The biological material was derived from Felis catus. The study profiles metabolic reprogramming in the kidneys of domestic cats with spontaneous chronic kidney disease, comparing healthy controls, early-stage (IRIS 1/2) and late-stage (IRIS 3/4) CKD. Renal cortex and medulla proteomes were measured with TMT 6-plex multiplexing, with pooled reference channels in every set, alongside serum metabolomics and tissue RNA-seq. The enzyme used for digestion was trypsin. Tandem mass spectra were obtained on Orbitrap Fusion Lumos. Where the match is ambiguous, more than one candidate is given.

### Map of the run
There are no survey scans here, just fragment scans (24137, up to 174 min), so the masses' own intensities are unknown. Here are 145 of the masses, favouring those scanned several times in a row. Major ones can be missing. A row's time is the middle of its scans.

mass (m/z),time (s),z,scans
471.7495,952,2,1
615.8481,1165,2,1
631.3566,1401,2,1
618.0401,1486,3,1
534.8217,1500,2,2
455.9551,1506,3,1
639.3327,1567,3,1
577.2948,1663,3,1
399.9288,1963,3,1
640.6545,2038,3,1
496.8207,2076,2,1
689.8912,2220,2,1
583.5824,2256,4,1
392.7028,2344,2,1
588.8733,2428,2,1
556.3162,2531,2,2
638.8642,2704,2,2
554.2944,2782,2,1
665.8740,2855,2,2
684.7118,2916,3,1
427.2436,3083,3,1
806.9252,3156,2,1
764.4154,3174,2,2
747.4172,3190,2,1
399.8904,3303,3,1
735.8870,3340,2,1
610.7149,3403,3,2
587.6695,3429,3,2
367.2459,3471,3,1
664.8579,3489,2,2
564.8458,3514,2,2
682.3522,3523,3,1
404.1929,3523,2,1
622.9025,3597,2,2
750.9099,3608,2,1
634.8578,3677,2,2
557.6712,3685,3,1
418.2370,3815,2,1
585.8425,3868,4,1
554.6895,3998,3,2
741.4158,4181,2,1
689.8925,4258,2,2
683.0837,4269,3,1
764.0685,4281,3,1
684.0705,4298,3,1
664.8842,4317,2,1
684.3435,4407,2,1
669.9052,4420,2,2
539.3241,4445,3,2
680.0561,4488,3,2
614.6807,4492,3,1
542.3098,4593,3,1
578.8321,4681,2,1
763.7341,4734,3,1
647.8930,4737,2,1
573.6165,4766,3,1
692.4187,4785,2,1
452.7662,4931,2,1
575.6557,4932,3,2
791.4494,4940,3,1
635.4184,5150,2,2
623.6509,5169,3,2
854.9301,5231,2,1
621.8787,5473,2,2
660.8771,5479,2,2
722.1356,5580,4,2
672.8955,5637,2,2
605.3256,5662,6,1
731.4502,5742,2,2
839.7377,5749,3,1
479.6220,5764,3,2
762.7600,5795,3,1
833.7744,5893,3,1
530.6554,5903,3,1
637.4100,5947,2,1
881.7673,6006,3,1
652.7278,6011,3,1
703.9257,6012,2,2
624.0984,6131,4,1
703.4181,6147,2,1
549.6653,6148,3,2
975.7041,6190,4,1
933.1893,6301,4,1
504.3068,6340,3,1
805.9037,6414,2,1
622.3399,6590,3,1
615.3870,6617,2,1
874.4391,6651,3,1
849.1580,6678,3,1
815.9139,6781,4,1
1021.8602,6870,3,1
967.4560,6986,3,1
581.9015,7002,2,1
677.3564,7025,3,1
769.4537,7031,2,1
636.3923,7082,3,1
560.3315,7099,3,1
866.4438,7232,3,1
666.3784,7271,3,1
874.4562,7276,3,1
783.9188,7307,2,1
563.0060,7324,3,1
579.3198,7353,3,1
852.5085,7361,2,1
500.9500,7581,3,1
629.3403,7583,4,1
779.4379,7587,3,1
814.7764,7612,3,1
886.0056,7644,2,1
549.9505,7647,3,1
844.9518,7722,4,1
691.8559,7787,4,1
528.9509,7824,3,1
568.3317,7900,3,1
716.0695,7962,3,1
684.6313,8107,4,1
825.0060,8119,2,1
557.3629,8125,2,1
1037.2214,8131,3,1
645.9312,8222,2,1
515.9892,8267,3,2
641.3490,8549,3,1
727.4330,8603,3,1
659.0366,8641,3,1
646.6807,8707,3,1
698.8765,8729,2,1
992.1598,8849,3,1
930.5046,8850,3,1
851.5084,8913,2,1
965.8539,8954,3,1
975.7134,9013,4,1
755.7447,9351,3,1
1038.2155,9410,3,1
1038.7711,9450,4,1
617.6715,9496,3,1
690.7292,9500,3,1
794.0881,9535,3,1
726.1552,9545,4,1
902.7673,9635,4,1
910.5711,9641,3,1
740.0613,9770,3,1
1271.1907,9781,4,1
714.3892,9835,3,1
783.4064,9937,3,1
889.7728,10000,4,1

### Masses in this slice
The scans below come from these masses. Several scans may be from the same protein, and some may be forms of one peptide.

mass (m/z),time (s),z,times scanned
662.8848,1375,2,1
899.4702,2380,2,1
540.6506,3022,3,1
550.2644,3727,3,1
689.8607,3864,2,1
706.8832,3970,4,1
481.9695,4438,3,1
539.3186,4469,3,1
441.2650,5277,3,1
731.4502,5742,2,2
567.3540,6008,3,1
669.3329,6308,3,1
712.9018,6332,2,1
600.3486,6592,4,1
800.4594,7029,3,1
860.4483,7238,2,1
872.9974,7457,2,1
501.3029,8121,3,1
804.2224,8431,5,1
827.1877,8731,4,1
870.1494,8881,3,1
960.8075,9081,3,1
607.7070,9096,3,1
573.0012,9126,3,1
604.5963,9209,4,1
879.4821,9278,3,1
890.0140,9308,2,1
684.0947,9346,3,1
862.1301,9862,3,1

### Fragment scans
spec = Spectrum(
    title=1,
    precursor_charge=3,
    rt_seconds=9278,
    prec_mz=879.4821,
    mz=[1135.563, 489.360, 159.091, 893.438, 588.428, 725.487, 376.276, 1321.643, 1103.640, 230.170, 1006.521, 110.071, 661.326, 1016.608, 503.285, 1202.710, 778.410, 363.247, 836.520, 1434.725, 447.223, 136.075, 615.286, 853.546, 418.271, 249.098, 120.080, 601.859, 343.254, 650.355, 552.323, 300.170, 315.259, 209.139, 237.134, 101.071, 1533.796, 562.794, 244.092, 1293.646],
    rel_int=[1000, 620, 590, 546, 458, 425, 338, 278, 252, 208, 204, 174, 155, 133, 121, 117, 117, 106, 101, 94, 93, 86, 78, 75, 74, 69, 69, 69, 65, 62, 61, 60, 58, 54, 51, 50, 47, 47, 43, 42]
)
Matched peaks: 376.276 y1 | 489.360 y2 | 588.428 y3 | 725.487 y4 | 363.247 y4^2 | 853.546 y5 | 1016.608 y6 | 1103.640 y7 | 552.323 y7^2 | 1202.710 y8 | 601.859 y8^2 | 343.254 b1 | 503.285 b2 | 650.355 b3 | 778.410 b4 | 893.438 b5 | 1006.521 b6 | 1135.563 b7 | 1321.643 b8 | 1434.725 b9 | 1533.796 b10 | 836.520 y5-NH3 | 315.259 a1 | 1293.646 a8 | 209.139 int. HV-CO | 237.134 int. HV | 244.092 int. QD | 300.170 int. WL | 101.071 immonium Q | 110.071 immonium H | 120.080 immonium F | 136.075 immonium Y | 159.091 immonium W | 230.170 intact tag
Best hit: (tmt)-LC(cam)FQDLEWLVSYQHVLK(tmt) - high
Protein: Carboxylesterase 5A (CES5A, Q8I034)

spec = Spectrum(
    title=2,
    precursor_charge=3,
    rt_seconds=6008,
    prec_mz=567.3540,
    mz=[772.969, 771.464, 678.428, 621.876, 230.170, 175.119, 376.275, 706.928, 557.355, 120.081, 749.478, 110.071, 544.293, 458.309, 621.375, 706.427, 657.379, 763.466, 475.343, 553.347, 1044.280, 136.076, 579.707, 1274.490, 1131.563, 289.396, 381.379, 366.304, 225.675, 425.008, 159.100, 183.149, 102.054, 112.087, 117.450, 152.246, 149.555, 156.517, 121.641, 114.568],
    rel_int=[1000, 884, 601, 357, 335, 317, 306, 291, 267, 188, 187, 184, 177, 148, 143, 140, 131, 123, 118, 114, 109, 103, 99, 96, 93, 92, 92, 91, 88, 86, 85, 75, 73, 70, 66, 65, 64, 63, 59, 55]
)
Matched peaks: 175.119 y1 | 458.309 y4 | 544.293 b3 | 657.379 b4 | 557.355 b6^2 | 621.876 b7^2 | 706.928 b9^2 | 763.466 b10^2 | 102.054 immonium E | 112.087 immonium R-NH3 | 230.170 intact tag
Best hit: (tmt)-DAQLVK(tmt)ELGLR - high
Protein: Metallo-beta-lactamase domain-containing protein (ETHE1, A0ABI7Z1N7)

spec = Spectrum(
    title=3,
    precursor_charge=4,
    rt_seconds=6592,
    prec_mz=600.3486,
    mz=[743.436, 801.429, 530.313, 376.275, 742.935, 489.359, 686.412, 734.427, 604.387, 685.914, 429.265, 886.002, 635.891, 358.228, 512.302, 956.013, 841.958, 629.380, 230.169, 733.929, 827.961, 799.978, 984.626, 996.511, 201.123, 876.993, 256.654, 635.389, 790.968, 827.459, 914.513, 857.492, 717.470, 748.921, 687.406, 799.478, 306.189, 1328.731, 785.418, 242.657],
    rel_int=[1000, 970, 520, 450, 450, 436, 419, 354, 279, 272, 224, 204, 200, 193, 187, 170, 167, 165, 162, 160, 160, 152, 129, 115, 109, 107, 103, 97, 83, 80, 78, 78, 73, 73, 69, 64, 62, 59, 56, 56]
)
Matched peaks: 376.275 y1 | 489.359 y2 | 604.387 y3 | 717.470 y4 | 984.626 y7 | 635.389 y9^2 | 685.914 y10^2 | 742.935 y11^2 | 799.478 y12^2 | 358.228 b1 | 429.265 b2 | 530.313 b3 | 629.380 b4 | 801.429 b6 | 914.513 b7 | 733.929 y11-H2O^2 | 734.427 y11-NH3^2 | 790.968 y12-NH3^2 | 876.993 y14-NH3^2 | 512.302 b3-H2O | 201.123 int. TV | 230.169 intact tag | 686.412 y10^2 isotope
Best hit: (tmt)-QATVGDINTERPGLLDLK(tmt) - high
Protein: Acyl-CoA-binding protein (REEP5, A0ABI7WN12)

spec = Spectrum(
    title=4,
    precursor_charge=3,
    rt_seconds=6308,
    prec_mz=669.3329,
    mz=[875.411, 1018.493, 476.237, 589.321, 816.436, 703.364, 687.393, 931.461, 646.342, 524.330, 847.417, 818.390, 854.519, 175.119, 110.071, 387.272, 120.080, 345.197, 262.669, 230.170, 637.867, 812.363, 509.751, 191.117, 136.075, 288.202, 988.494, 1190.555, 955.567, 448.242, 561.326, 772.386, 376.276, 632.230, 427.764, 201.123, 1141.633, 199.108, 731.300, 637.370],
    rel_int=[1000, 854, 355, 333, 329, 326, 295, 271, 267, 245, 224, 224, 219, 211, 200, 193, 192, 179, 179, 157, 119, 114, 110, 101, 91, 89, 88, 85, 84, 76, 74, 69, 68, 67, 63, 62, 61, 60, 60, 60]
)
Matched peaks: 175.119 y1 | 288.202 y2 | 387.272 y3 | 524.330 y4 | 262.669 y4^2 | 687.393 y5 | 816.436 y6 | 931.461 y7 | 1018.493 y8 | 509.751 y8^2 | 345.197 b1 | 476.237 b2 | 589.321 b3 | 646.342 b4 | 703.364 b5 | 818.390 b6 | 875.411 b7 | 988.494 b8 | 1190.555 b10 | 448.242 a2 | 561.326 a3 | 847.417 a7 | 201.123 int. IS | 110.071 immonium H | 136.075 immonium Y | 230.170 intact tag
Best hit: (tmt)-DMLGGN(deam)GISDEYHVIR - high
Protein: Glutaryl-CoA dehydrogenase, mitochondrial (GCDH, A0ABI8ART4)

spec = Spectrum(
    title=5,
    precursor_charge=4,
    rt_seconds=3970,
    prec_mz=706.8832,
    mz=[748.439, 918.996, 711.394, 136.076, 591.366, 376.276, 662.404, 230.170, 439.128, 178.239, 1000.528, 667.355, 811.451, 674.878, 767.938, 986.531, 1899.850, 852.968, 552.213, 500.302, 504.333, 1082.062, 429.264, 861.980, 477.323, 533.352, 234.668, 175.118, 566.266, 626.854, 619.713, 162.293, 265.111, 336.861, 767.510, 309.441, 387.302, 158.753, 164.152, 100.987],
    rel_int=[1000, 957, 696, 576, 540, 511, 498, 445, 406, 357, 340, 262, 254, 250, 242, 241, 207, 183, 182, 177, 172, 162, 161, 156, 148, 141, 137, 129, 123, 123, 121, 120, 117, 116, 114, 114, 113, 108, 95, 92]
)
Matched peaks: 376.276 y1 | 504.333 y2 | 591.366 y3 | 662.404 y4 | 429.264 b2 | 500.302 b3 | 711.394 b9^2 | 767.938 b10^2 | 811.451 b11^2 | 861.980 b12^2 | 918.996 b13^2 | 1000.528 b14^2 | 1082.062 b15^2 | 852.968 b12-H2O^2 | 136.076 immonium Y | 230.170 intact tag
Best hit: (tmt)-AQAYQTGK(tmt)DISTNYYASQK(tmt) - high
Protein: Histidine kinase/HSP90-like ATPase domain-containing protein (HSP90B1, A0ABI7Y6V5)

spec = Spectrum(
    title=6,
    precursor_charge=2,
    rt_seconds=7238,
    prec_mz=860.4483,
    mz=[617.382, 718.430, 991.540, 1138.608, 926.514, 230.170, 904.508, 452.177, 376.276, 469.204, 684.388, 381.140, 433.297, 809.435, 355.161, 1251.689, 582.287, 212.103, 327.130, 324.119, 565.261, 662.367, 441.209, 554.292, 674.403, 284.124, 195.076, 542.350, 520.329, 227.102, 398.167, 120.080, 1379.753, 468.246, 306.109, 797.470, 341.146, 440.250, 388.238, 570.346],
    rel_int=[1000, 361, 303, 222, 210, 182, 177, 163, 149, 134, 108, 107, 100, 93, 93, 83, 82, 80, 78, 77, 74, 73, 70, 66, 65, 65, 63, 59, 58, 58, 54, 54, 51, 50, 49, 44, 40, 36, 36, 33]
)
Matched peaks: 376.276 y1 | 433.297 y2 | 520.329 y3 | 617.382 y4 | 718.430 y5 | 904.508 y6 | 991.540 y7 | 1138.608 y8 | 1251.689 y9 | 1379.753 y11 | 212.103 b2 | 341.146 b3 | 398.167 b4 | 469.204 b5 | 582.287 b6 | 195.076 b2-NH3 | 324.119 b3-NH3 | 381.140 b4-NH3 | 452.177 b5-NH3 | 565.261 b6-NH3 | 441.209 a5 | 554.292 a6 | 227.102 int. PE | 284.124 int. PEG | 355.161 int. PEGA | 468.246 int. PEGAL | 120.080 immonium F | 230.170 intact tag
Best hit: NPEGALFSWTPSGK(tmt) - high
Protein: IgA constant region (A0A291NGR8)

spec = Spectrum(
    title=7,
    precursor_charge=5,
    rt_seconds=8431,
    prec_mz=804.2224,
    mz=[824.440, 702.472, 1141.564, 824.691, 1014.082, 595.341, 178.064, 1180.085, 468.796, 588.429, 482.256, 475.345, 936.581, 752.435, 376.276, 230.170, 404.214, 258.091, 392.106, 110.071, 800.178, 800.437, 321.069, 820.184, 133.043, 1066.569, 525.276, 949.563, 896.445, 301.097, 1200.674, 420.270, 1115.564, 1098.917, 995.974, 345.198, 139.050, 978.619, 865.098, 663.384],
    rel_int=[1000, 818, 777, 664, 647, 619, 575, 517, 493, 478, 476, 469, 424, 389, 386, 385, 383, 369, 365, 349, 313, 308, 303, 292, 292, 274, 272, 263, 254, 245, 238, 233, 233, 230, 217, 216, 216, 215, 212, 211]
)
Matched peaks: 663.384 y5 | 800.437 y6 | 1141.564 y9 | 995.974 y16^2 | 345.198 b1 | 482.256 b2 | 595.341 b3 | 404.214 b5^2 | 525.276 b7^2 | 752.435 b9^2 | 949.563 b13^2 | 1014.082 b14^2 | 110.071 immonium H | 133.043 immonium C(cam) | 230.170 intact tag
Best hit: (tmt)-DHLPDLEPK(tmt)PALLEPC(cam)LYTNTPDEHFILDR - fairly high
Protein: FAD dependent oxidoreductase domain-containing protein (PIPOX, A0ABI8ALK1)

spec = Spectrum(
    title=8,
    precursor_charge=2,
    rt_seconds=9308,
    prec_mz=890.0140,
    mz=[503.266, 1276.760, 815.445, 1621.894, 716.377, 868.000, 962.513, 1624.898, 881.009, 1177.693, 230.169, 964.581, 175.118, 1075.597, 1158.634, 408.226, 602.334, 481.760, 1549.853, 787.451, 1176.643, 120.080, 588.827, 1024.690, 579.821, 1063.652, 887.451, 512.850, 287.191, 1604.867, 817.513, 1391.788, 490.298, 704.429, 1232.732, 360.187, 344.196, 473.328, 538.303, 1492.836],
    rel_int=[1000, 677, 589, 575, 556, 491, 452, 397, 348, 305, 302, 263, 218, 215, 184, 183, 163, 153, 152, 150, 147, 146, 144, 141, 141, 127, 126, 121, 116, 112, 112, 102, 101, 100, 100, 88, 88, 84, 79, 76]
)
Matched peaks: 175.118 y1 | 490.298 y4 | 704.429 y6 | 817.513 y7 | 964.581 y8 | 1063.652 y9 | 1177.693 y10 | 1276.760 y11 | 1391.788 y12 | 1492.836 y13 | 287.191 b1 | 503.266 b3 | 602.334 b4 | 716.377 b5 | 815.445 b6 | 962.513 b7 | 1075.597 b8 | 1176.643 b9 | 360.187 y3-NH3 | 1158.634 b9-H2O | 787.451 a6 | 881.009 precursor-H2O^2 | 120.080 immonium F | 230.169 intact tag
Best hit: (tmt)-GTDVNVFITILTTR - high
Protein: Annexin (ANXA1, A0ABI7YAP7)

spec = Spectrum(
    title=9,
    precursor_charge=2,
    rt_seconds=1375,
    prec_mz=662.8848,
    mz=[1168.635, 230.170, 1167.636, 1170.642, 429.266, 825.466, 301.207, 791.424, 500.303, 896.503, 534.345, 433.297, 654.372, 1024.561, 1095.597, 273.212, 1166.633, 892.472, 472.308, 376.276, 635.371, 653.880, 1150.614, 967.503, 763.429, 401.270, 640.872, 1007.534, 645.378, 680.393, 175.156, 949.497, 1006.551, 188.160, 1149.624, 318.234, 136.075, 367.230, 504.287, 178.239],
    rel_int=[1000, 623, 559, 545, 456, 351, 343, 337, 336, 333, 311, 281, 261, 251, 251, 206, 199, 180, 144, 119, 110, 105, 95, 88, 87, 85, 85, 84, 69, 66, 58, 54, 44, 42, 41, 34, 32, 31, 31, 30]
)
Against scan 5, the neutral mass is about 1499.75 Da lighter. Shared peaks include that scan's b2, b3 and y1.
Matched peaks: 376.276 y1 | 433.297 y2 | 534.345 y3 | 825.466 y5 | 896.503 y6 | 1024.561 y7 | 301.207 b1 | 429.266 b2 | 500.303 b3 | 791.424 b5 | 892.472 b6 | 949.497 b7 | 645.378 y4-NH3 | 1006.551 y7-H2O | 1007.534 y7-NH3 | 273.212 a1 | 401.270 a2 | 472.308 a3 | 763.429 a5 | 653.880 precursor-H2O^2 | 654.372 precursor-NH3^2 | 136.075 immonium Y | 230.170 intact tag
Best hit: (tmt)-AQAYQTGK(tmt) - high
Protein: Histidine kinase/HSP90-like ATPase domain-containing protein (HSP90B1, A0ABI7Y6V5)

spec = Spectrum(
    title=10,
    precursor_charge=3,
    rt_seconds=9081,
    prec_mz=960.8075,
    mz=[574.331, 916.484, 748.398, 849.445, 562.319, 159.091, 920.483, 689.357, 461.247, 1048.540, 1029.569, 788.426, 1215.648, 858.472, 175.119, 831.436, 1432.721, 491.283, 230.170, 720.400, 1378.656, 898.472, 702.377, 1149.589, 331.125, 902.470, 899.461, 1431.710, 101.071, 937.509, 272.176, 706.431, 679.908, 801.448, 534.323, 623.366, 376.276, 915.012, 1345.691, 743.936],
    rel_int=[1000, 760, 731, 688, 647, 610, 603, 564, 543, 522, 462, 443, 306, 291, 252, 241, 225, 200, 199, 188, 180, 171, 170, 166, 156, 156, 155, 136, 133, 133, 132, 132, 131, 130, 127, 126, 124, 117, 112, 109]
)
Matched peaks: 175.119 y1 | 461.247 y4 | 574.331 y5 | 689.357 y6 | 788.426 y7 | 916.484 y8 | 1029.569 y9 | 1215.648 y10 | 1431.710 y12 | 491.283 b2 | 562.319 b3 | 748.398 b4 | 849.445 b5 | 920.483 b6 | 1048.540 b7 | 1149.589 b8 | 1378.656 b10 | 898.472 y8-H2O | 899.461 y8-NH3 | 831.436 b5-H2O | 902.470 b6-H2O | 534.323 a3 | 720.400 a4 | 331.125 int. TND | 101.071 immonium Q | 159.091 immonium W | 230.170 intact tag | 1432.721 y12 isotope
Best hit: (tmt)-FNAWTAQTNDASEWLQVDLGTQR - high
Protein: Milk fat globule EGF and factor V/VIII domain containing (MFGE8, A0ABI7YUF9)

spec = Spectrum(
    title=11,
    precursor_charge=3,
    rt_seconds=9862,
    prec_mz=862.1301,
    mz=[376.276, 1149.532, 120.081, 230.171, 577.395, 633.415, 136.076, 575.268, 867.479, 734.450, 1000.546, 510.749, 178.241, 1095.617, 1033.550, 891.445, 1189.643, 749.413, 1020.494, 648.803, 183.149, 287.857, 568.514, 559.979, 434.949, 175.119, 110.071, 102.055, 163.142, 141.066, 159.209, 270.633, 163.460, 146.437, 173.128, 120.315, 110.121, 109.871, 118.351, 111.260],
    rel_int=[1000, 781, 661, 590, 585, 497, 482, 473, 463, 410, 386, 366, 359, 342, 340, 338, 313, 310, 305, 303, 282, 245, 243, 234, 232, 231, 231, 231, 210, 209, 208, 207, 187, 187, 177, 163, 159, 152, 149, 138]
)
Matched peaks: 376.276 y1 | 633.415 y4 | 891.445 b6 | 1020.494 b7 | 1149.532 b8 | 102.055 immonium E | 120.081 immonium F | 230.171 intact tag
Best hit: (tmt)-ETNSMVEEFMLLANISVAK(tmt) - fairly high
Protein: Uncharacterized protein (DIS3, A0ABI7VYW8)

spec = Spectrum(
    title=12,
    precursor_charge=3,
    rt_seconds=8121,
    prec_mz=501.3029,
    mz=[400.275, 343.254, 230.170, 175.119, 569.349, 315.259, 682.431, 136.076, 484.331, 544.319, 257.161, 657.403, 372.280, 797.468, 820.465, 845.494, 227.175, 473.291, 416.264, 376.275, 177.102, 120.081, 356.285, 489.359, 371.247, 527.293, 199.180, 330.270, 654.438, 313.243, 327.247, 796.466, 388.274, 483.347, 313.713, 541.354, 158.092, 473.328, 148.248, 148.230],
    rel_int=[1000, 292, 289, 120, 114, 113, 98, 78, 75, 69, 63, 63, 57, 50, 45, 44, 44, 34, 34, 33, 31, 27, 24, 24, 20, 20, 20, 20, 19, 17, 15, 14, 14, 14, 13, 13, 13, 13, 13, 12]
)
Matched peaks: 175.119 y1 | 416.264 y3 | 544.319 y4 | 657.403 y5 | 820.465 y6 | 343.254 b1 | 569.349 b3 | 682.431 b4 | 845.494 b5 | 158.092 y1-NH3 | 527.293 y4-NH3 | 315.259 a1 | 541.354 a3 | 654.438 a4 | 136.076 immonium Y | 230.170 intact tag
Best hit: (tmt)-LPEIYLQLQR - high
Protein: EH domain containing 4 (EHD4, A0ABI7XMM9)

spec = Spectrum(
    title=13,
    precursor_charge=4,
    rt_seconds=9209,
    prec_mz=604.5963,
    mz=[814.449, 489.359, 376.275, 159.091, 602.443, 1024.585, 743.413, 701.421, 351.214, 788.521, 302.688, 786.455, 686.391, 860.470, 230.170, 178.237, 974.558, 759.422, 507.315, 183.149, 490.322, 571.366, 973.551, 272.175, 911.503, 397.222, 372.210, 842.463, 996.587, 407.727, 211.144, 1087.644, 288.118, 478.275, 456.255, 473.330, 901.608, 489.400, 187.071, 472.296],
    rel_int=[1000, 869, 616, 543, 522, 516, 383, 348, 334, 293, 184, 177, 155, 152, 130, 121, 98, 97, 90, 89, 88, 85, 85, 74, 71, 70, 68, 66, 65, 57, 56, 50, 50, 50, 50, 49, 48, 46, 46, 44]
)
Matched peaks: 376.275 y1 | 507.315 y2 | 302.688 y3^2 | 701.421 y4 | 351.214 y4^2 | 490.322 b2 | 759.422 b5 | 860.470 b6 | 973.551 b7 | 842.463 b6-H2O | 288.118 int. ETG | 230.170 intact tag | 974.558 b7 isotope
Best hit: (tmt)-IFPGDTILETGEVIPPMK(tmt) - fairly high
Protein: NADH dehydrogenase [ubiquinone] 1 beta subcomplex subunit 6 (NDUFB6, A0ABI7X971)
Apparently also in the isolation window: (tmt)-ELVDGAPLWLLK(tmt)/3 at m/z 604.71, with 472.296 b2 | 489.359 y2 | 571.366 b3 | 602.443 y3 | 686.391 b4 | 743.413 b5 | 788.521 y4 | 814.449 b6 | 901.608 y5 | 911.503 b7 | 1024.585 b8

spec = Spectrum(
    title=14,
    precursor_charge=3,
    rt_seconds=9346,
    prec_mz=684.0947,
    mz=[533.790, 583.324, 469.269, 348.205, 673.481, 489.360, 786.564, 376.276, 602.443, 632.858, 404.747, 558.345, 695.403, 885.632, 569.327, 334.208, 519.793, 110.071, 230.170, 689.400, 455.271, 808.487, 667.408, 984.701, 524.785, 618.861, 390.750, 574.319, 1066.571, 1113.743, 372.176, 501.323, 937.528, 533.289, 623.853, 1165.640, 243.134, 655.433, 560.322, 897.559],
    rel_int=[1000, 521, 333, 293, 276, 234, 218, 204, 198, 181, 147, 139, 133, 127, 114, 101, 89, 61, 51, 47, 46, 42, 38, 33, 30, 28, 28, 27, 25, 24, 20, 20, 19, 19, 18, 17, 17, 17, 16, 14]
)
Matched peaks: 376.276 y1 | 489.360 y2 | 602.443 y3 | 673.481 y4 | 786.564 y5 | 885.632 y6 | 984.701 y7 | 1113.743 y8 | 501.323 b3 | 558.345 b4 | 695.403 b5 | 348.205 b5^2 | 808.487 b6 | 404.747 b6^2 | 937.528 b7 | 469.269 b7^2 | 1066.571 b8 | 533.790 b8^2 | 1165.640 b9 | 583.324 b9^2 | 632.858 b10^2 | 689.400 b11^2 | 524.785 b8-H2O^2 | 574.319 b9-H2O^2 | 623.853 b10-H2O^2 | 667.408 a5 | 243.134 int. LE | 372.176 int. LEE | 110.071 immonium H | 230.170 intact tag
Best hit: (tmt)-ALSGHLEEVVLALLK(tmt) - high
Protein: Annexin (ANXA1, A0ABI7YAP7)

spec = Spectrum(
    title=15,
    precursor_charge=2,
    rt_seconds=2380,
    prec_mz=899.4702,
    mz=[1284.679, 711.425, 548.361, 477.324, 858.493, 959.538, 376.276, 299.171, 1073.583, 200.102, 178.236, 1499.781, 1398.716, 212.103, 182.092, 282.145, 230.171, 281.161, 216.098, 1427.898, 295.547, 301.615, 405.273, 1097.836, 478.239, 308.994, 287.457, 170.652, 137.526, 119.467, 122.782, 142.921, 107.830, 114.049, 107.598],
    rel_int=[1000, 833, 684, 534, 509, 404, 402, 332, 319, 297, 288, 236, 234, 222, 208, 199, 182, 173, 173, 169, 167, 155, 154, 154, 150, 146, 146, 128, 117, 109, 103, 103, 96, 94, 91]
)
Matched peaks: no ion series assigned
Best hit: not identified

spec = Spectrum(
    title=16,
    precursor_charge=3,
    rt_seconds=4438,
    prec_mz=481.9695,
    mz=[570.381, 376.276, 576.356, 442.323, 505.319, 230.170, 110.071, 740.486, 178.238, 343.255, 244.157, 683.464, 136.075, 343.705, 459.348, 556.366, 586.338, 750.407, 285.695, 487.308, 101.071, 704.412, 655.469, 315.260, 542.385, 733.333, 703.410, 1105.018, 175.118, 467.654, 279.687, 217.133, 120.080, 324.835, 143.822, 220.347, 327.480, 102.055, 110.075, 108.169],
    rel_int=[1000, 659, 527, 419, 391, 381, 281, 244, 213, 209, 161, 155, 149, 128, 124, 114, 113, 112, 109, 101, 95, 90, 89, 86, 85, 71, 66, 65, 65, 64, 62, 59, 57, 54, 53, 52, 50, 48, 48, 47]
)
Matched peaks: 376.276 y1 | 505.319 y2 | 576.356 y3 | 704.412 y4 | 343.255 b1 | 442.323 b2 | 570.381 b3 | 683.464 b4 | 740.486 b5 | 487.308 y2-H2O | 244.157 y2-H2O^2 | 343.705 y4-H2O^2 | 315.260 a1 | 542.385 a3 | 655.469 a4 | 101.071 immonium Q | 102.055 immonium E | 230.170 intact tag
Best hit: (tmt)-LVQLGQAEK(tmt) - high
Protein: Ubiquinone biosynthesis protein (COQ9, A0ABI7VW95)

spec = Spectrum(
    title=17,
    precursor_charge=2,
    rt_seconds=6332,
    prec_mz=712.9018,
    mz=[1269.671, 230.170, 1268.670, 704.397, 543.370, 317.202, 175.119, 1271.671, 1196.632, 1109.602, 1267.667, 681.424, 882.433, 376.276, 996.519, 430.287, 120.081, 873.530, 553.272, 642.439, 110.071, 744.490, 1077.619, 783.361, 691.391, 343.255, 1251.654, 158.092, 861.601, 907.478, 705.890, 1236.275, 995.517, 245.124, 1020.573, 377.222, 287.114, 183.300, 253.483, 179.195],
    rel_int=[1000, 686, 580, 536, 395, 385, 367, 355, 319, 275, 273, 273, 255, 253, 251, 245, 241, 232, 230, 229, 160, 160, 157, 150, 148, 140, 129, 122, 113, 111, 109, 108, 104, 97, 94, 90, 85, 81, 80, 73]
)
Matched peaks: 175.119 y1 | 553.272 y5 | 783.361 y7 | 882.433 y8 | 995.517 y9 | 317.202 b1 | 430.287 b2 | 543.370 b3 | 642.439 b4 | 158.092 y1-NH3 | 245.124 y2-NH3 | 120.081 immonium F | 230.170 intact tag
Best hit: (tmt)-SLLVTEFGSSR - high
Protein: Inositol-1-monophosphatase (IMPA1, A0ABI7W7E2)

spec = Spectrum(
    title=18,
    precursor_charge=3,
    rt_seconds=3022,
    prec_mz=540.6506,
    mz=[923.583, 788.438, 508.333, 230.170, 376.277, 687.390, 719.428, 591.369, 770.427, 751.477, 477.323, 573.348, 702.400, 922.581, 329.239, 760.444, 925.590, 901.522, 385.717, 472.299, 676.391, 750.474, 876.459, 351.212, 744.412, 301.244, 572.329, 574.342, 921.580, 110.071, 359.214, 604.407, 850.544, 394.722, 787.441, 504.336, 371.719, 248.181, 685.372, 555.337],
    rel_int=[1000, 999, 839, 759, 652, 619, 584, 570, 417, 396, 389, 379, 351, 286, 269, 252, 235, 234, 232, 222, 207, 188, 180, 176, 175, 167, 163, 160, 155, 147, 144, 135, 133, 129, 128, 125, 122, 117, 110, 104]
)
Matched peaks: 376.277 y1 | 477.323 y2 | 591.369 y3 | 719.428 y4 | 359.214 b1 | 472.299 b2 | 573.348 b3 | 687.390 b4 | 788.438 b5 | 901.522 b6 | 574.342 y3-NH3 | 702.400 y4-NH3 | 351.212 y4-H2O^2 | 555.337 b3-H2O | 770.427 b5-H2O | 760.444 a5 | 230.170 intact tag
Best hit: (tmt)-ELTNTLQNTK(tmt) - high
Protein: a variant or close relative of EF-hand domain-containing protein (S100A12, A0ABI7X1Z7)

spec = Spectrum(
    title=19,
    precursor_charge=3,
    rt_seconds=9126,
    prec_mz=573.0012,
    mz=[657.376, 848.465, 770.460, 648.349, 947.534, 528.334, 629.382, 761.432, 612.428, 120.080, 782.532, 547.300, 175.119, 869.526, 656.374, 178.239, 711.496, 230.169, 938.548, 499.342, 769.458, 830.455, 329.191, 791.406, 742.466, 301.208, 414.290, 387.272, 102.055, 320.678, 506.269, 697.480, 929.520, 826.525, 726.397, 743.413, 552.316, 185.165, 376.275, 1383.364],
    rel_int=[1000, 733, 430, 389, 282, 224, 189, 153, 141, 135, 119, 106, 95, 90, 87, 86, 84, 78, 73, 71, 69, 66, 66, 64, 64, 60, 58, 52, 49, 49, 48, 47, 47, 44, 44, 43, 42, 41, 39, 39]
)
Matched peaks: 175.119 y1 | 387.272 y3 | 547.300 y4 | 648.349 y5 | 761.432 y6 | 848.465 y7 | 947.534 y8 | 301.208 b1 | 414.290 b2 | 528.334 b3 | 657.376 b4 | 770.460 b5 | 869.526 b6 | 830.455 y7-H2O | 929.520 y8-H2O | 938.548 b7-H2O | 629.382 a4 | 742.466 a5 | 102.055 immonium E | 230.169 intact tag
Best hit: (tmt)-ALNELVSLTC(cam)LVR - high
Protein: IgA constant region (A0A291NGR8)

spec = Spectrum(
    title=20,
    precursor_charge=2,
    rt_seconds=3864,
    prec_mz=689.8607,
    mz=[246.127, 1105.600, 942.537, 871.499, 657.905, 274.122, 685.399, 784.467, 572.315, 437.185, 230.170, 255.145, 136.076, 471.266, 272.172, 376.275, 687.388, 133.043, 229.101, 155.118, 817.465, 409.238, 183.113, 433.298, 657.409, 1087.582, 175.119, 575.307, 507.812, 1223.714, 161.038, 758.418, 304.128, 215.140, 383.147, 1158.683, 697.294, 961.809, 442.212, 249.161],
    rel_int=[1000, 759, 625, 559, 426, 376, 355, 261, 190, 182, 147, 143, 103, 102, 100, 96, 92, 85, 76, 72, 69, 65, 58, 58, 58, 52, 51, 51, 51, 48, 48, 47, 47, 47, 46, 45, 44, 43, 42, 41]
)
Matched peaks: no ion series assigned
Best hit: no peptide assigned

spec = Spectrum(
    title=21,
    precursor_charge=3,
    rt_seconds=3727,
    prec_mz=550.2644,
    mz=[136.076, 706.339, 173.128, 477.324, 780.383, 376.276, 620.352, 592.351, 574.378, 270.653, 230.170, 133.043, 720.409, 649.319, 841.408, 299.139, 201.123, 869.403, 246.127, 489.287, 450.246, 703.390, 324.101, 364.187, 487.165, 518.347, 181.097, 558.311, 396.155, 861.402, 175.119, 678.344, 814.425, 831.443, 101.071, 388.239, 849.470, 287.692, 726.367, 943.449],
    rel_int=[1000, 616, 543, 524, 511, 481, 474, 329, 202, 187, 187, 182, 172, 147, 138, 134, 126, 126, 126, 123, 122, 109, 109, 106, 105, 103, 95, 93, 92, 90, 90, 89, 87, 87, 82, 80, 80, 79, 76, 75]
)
Matched peaks: 175.119 y1 | 450.246 y3 | 620.352 y5 | 780.383 y6 | 943.449 y7 | 388.239 b2 | 489.287 b3 | 649.319 b4 | 706.339 b5 | 869.403 b6 | 678.344 a5 | 841.408 a6 | 324.101 int. YC(cam) | 101.071 immonium Q | 133.043 immonium C(cam) | 136.076 immonium Y | 230.170 intact tag
Best hit: (tmt)-TGTC(cam)GYC(cam)GLQFR - high
Protein: NADH dehydrogenase [ubiquinone] iron-sulfur protein 6, mitochondrial (NDUFS6, A0ABI7VNU6)

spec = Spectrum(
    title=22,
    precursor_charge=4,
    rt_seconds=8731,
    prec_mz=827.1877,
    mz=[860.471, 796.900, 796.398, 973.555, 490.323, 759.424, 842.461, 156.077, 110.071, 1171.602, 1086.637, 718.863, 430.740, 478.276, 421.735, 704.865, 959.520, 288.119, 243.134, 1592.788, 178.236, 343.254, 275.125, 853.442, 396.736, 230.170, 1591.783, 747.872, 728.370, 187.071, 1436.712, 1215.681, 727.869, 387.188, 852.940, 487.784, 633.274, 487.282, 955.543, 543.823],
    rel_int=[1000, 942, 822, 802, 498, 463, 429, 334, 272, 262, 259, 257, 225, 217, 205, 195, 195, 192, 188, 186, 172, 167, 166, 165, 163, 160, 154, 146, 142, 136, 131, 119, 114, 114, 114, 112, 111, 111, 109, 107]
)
Relative to scan 13, this peptide measures about 890.37 Da heavier. Shared peaks include that scan's b2, b5, b6 and b7. Moved by the same mass, divided by the ion's charge: scan 13's y3^2 to 747.872 (y10^2 here), y4 to 1591.783 (y11 here), y4^2 to 796.398 (y11^2 here).
Matched peaks: 156.077 y1 | 633.274 y5 | 747.872 y10^2 | 1591.783 y11 | 796.398 y11^2 | 852.940 y12^2 | 343.254 b1 | 490.323 b2 | 759.424 b5 | 860.471 b6 | 973.555 b7 | 1086.637 b8 | 1215.681 b9 | 275.125 y2-H2O | 842.461 b6-H2O | 955.543 b7-H2O | 187.071 int. GE | 243.134 int. LE | 288.119 int. ETG | 387.188 int. GDTI | 959.520 int. PPMK(tmt)EF | 110.071 immonium H | 230.170 intact tag | 796.900 y11^2 isotope | 853.442 y12^2 isotope | 1592.788 y11 isotope
Best hit: (tmt)-IFPGDTILETGEVIPPMK(tmt)EFPDQHH - high
Protein: NADH dehydrogenase [ubiquinone] 1 beta subcomplex subunit 6 (NDUFB6, A0ABI7X971)

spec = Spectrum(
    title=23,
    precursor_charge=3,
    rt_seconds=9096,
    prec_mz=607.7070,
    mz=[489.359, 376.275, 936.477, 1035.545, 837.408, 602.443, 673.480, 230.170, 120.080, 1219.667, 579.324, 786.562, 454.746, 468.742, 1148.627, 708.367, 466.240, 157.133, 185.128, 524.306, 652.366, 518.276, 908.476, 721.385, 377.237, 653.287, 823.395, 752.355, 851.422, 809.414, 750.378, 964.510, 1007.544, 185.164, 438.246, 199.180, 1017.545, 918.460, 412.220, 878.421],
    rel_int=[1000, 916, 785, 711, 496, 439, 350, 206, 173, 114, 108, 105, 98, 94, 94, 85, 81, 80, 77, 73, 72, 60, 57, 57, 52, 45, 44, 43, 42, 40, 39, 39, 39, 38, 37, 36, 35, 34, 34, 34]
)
Compared with scan 14, this peptide measures about 229.16 Da lighter. Recurring here: that scan's y1, y2, y3, y4 and y5. Shifted by that mass: that scan's b5 to 466.240, b6 to 579.324, b7 to 708.367, b8 to 837.408, b9 to 936.477.
Matched peaks: 376.275 y1 | 489.359 y2 | 602.443 y3 | 673.480 y4 | 786.562 y5 | 185.128 b2 | 466.240 b5 | 579.324 b6 | 708.367 b7 | 837.408 b8 | 936.477 b9 | 468.742 b9^2 | 1035.545 b10 | 518.276 b10^2 | 1148.627 b11 | 1219.667 b12 | 918.460 b9-H2O | 157.133 a2 | 438.246 a5 | 809.414 a8 | 908.476 a9 | 1007.544 a10 | 230.170 intact tag
Best hit: ALSGHLEEVVLALLK(tmt) - high
Protein: Annexin (ANXA1, A0ABI7YAP7)

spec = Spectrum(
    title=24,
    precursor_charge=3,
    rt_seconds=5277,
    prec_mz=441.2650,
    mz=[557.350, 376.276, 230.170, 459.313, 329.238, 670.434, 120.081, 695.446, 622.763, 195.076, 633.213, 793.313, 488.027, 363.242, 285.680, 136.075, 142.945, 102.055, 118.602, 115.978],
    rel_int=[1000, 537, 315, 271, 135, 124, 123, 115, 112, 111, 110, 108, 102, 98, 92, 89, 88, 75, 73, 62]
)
Matched peaks: 376.276 y1 | 329.238 b1 | 557.350 b3 | 670.434 b4 | 459.313 y2-CH4SO | 102.055 immonium E | 230.170 intact tag
Best hit: (tmt)-VLDLEM(ox)K(tmt) - fairly high
Protein: Annexin (ANXA1, A0ABI7YAP7)

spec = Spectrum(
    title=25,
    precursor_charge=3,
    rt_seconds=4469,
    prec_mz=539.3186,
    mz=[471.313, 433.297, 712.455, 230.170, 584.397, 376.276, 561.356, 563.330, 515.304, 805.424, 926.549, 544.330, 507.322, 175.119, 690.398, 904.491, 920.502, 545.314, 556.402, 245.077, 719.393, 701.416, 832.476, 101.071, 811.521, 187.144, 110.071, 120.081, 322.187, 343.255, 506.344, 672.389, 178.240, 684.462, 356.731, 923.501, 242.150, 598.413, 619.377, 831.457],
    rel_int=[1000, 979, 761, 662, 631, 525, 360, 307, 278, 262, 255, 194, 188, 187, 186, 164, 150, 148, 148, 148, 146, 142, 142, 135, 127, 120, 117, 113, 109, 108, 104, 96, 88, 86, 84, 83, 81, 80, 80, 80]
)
Matched peaks: 376.276 y1 | 433.297 y2 | 561.356 y3 | 690.398 y4 | 805.424 y5 | 904.491 y6 | 343.255 b1 | 471.313 b2 | 584.397 b3 | 712.455 b4 | 811.521 b5 | 926.549 b6 | 544.330 y3-NH3 | 672.389 y4-H2O | 556.402 a3 | 684.462 a4 | 242.150 int. QI | 245.077 int. DE | 101.071 immonium Q | 230.170 intact tag
Best hit: (tmt)-LQIQVDEQGK(tmt) - high
Protein: NIF system FeS cluster assembly NifU N-terminal domain-containing protein (ISCU, A0ABI8A817)

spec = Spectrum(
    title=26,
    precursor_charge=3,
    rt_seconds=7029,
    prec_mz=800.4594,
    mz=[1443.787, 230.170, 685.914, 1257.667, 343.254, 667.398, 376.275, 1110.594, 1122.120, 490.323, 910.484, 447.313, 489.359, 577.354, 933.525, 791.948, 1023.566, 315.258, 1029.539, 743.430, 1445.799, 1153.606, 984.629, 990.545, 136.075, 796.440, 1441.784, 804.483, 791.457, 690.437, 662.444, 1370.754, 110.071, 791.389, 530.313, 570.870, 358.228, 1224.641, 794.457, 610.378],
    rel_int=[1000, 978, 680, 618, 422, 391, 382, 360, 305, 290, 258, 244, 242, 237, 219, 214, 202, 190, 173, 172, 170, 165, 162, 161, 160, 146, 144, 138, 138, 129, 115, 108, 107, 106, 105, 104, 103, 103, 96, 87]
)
Relative to scan 3, the neutral mass is about 0.99 Da heavier. Shared peaks include that scan's b1, b3, y1, y2, y7 and y10^2. Moved by the same mass, divided by the ion's charge: scan 3's y11^2 to 743.430.
Matched peaks: 376.275 y1 | 489.359 y2 | 984.629 y7 | 570.870 y8^2 | 685.914 y10^2 | 743.430 y11^2 | 358.228 b1 | 530.313 b3 | 1029.539 b8 | 791.457 y12-NH3^2 | 794.457 precursor-H2O^3 | 230.170 intact tag
Best hit: (tmt)-QATVGDIN(deam)TERPGLLDLK(tmt) - medium
Protein: Acyl-CoA-binding protein (REEP5, A0ABI7WN12), if the peptide is right

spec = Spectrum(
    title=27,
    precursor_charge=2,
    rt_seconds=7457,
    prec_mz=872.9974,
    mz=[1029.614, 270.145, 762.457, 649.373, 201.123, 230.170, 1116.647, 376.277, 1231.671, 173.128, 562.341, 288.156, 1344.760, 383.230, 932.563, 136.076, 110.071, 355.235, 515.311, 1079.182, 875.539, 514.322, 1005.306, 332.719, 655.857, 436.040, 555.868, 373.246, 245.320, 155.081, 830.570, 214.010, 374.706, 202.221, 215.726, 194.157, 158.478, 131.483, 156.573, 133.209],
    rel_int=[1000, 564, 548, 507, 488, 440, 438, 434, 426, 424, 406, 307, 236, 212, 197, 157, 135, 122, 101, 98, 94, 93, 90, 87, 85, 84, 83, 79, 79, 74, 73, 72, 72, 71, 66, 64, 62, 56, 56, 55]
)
Matched peaks: 376.277 y1 | 562.341 y3 | 649.373 y4 | 762.457 y5 | 875.539 y6 | 932.563 y7 | 1029.614 y8 | 515.311 y8^2 | 1116.647 y9 | 1231.671 y10 | 1344.760 y11 | 201.123 b2 | 288.156 b3 | 514.322 b5 | 270.145 b3-H2O | 383.230 b4-H2O | 173.128 a2 | 155.081 int. PG | 230.170 intact tag
Best hit: SISIIDSPGILSGEK(tmt) - high
Protein: EH domain containing 4 (EHD4, A0ABI7XMM9)

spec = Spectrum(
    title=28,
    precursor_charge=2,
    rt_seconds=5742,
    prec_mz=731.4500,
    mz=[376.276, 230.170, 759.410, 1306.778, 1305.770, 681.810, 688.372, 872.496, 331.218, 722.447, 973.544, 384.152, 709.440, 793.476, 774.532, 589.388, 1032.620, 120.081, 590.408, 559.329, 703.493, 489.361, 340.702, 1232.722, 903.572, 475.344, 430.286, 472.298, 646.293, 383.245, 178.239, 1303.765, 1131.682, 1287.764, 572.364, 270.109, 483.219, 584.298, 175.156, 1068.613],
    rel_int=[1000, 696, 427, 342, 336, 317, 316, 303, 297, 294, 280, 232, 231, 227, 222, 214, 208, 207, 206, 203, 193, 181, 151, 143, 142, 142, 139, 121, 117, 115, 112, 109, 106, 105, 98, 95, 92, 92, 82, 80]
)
Matched peaks: 376.276 y1 | 489.361 y2 | 590.408 y3 | 703.493 y4 | 774.532 y5 | 903.572 y6 | 1032.620 y7 | 1131.682 y8 | 331.218 b1 | 430.286 b2 | 559.329 b3 | 688.372 b4 | 759.410 b5 | 872.496 b6 | 973.544 b7 | 1068.613 b8-H2O | 722.447 precursor-H2O^2 | 230.170 intact tag
Best hit: (tmt)-TVEEALTIK(tmt) - high
Protein: NIF system FeS cluster assembly NifU N-terminal domain-containing protein (ISCU, A0ABI8A817)

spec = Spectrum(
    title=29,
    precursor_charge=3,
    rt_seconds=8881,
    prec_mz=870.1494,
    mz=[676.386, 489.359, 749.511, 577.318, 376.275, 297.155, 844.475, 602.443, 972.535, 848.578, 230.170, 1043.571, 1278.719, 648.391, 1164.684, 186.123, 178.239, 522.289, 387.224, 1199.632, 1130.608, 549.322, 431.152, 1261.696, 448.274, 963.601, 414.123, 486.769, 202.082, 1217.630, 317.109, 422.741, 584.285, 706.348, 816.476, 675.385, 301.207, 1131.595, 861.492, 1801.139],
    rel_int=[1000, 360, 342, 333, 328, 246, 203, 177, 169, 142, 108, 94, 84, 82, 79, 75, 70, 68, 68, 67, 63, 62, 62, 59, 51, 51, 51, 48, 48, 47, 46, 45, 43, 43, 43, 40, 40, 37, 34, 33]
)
Matched peaks: 376.275 y1 | 489.359 y2 | 602.443 y3 | 749.511 y4 | 848.578 y5 | 963.601 y6 | 1164.684 y8 | 1278.719 y9 | 301.207 b1 | 448.274 b2 | 577.318 b3 | 676.386 b4 | 844.475 b6 | 972.535 b7 | 1043.571 b8 | 1130.608 b9 | 1217.630 b10 | 1261.696 y9-NH3 | 1199.632 b10-H2O | 549.322 a3 | 648.391 a4 | 816.476 a6 | 202.082 int. NS | 297.155 int. PAQ | 317.109 int. SND | 431.152 int. NSND | 230.170 intact tag
Best hit: (tmt)-AFEVPAQASSLNSNDVFILK(tmt) - high
Protein: Villin-1 (VIL1, A0ABI7YPH3)

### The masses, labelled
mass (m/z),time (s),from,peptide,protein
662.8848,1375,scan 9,(tmt)-AQAYQTGK(tmt),HSP90B1
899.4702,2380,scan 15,unlabelled,-
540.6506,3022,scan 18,(tmt)-ELTNTLQNTK(tmt),a variant or close relative of S100A12
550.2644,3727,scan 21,(tmt)-TGTC(cam)GYC(cam)GLQFR,NDUFS6
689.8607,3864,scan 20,unlabelled,-
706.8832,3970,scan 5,(tmt)-AQAYQTGK(tmt)DISTNYYASQK(tmt),HSP90B1
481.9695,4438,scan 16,(tmt)-LVQLGQAEK(tmt),COQ9
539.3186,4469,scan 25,(tmt)-LQIQVDEQGK(tmt),ISCU
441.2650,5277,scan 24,(tmt)-VLDLEM(ox)K(tmt),ANXA1
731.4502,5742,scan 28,(tmt)-TVEEALTIK(tmt),ISCU
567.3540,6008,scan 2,(tmt)-DAQLVK(tmt)ELGLR,ETHE1
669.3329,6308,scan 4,(tmt)-DMLGGN(deam)GISDEYHVIR,GCDH
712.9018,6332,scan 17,(tmt)-SLLVTEFGSSR,IMPA1
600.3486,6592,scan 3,(tmt)-QATVGDINTERPGLLDLK(tmt),REEP5
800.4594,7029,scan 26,(tmt)-QATVGDIN(deam)TERPGLLDLK(tmt) (uncertain),"REEP5, if the peptide is right"
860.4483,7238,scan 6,NPEGALFSWTPSGK(tmt),IgA constant region (A0A291NGR8)
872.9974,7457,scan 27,SISIIDSPGILSGEK(tmt),EHD4
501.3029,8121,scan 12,(tmt)-LPEIYLQLQR,EHD4
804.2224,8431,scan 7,(tmt)-DHLPDLEPK(tmt)PALLEPC(cam)LYTNTPDEHFILDR,PIPOX
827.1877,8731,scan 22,(tmt)-IFPGDTILETGEVIPPMK(tmt)EFPDQHH,NDUFB6
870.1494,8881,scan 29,(tmt)-AFEVPAQASSLNSNDVFILK(tmt),VIL1
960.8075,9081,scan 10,(tmt)-FNAWTAQTNDASEWLQVDLGTQR,MFGE8
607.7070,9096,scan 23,ALSGHLEEVVLALLK(tmt),ANXA1
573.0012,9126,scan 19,(tmt)-ALNELVSLTC(cam)LVR,IgA constant region (A0A291NGR8)
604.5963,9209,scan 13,(tmt)-IFPGDTILETGEVIPPMK(tmt),NDUFB6
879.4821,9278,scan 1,(tmt)-LC(cam)FQDLEWLVSYQHVLK(tmt),CES5A
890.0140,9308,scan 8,(tmt)-GTDVNVFITILTTR,ANXA1
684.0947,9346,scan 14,(tmt)-ALSGHLEEVVLALLK(tmt),ANXA1
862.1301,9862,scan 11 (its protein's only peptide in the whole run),(tmt)-ETNSMVEEFMLLANISVAK(tmt),DIS3 (rests on one peptide)

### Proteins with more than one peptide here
- Scans 5 and 9: 2 peptides of Histidine kinase/HSP90-like ATPase domain-containing protein (HSP90B1, A0ABI7Y6V5). These scans cover residues 580-598 of its 720 residues.
- Scans 6 and 19: 2 peptides of IgA constant region (A0A291NGR8). These scans cover residues 185-198 and 273-285 of its 385 residues.
- Scans 8, 14, 23 and 24: 3 peptides of Annexin (ANXA1, A0ABI7YAP7). These scans cover residues 118-132, 234-247 and 270-276 of its 364 residues.
- Scans 12 and 27: 2 peptides of EH domain containing 4 (EHD4, A0ABI7XMM9). These scans cover residues 151-165 and 367-376 of its 570 residues.
- Scans 13 and 22: 2 peptides of NADH dehydrogenase [ubiquinone] 1 beta subcomplex subunit 6 (NDUFB6, A0ABI7X971). These scans cover residues 73-97 of its 97 residues.
- Scans 25 and 28: 2 peptides of NIF system FeS cluster assembly NifU N-terminal domain-containing protein (ISCU, A0ABI8A817). These scans cover residues 75-84 and 113-121 of its 155 residues.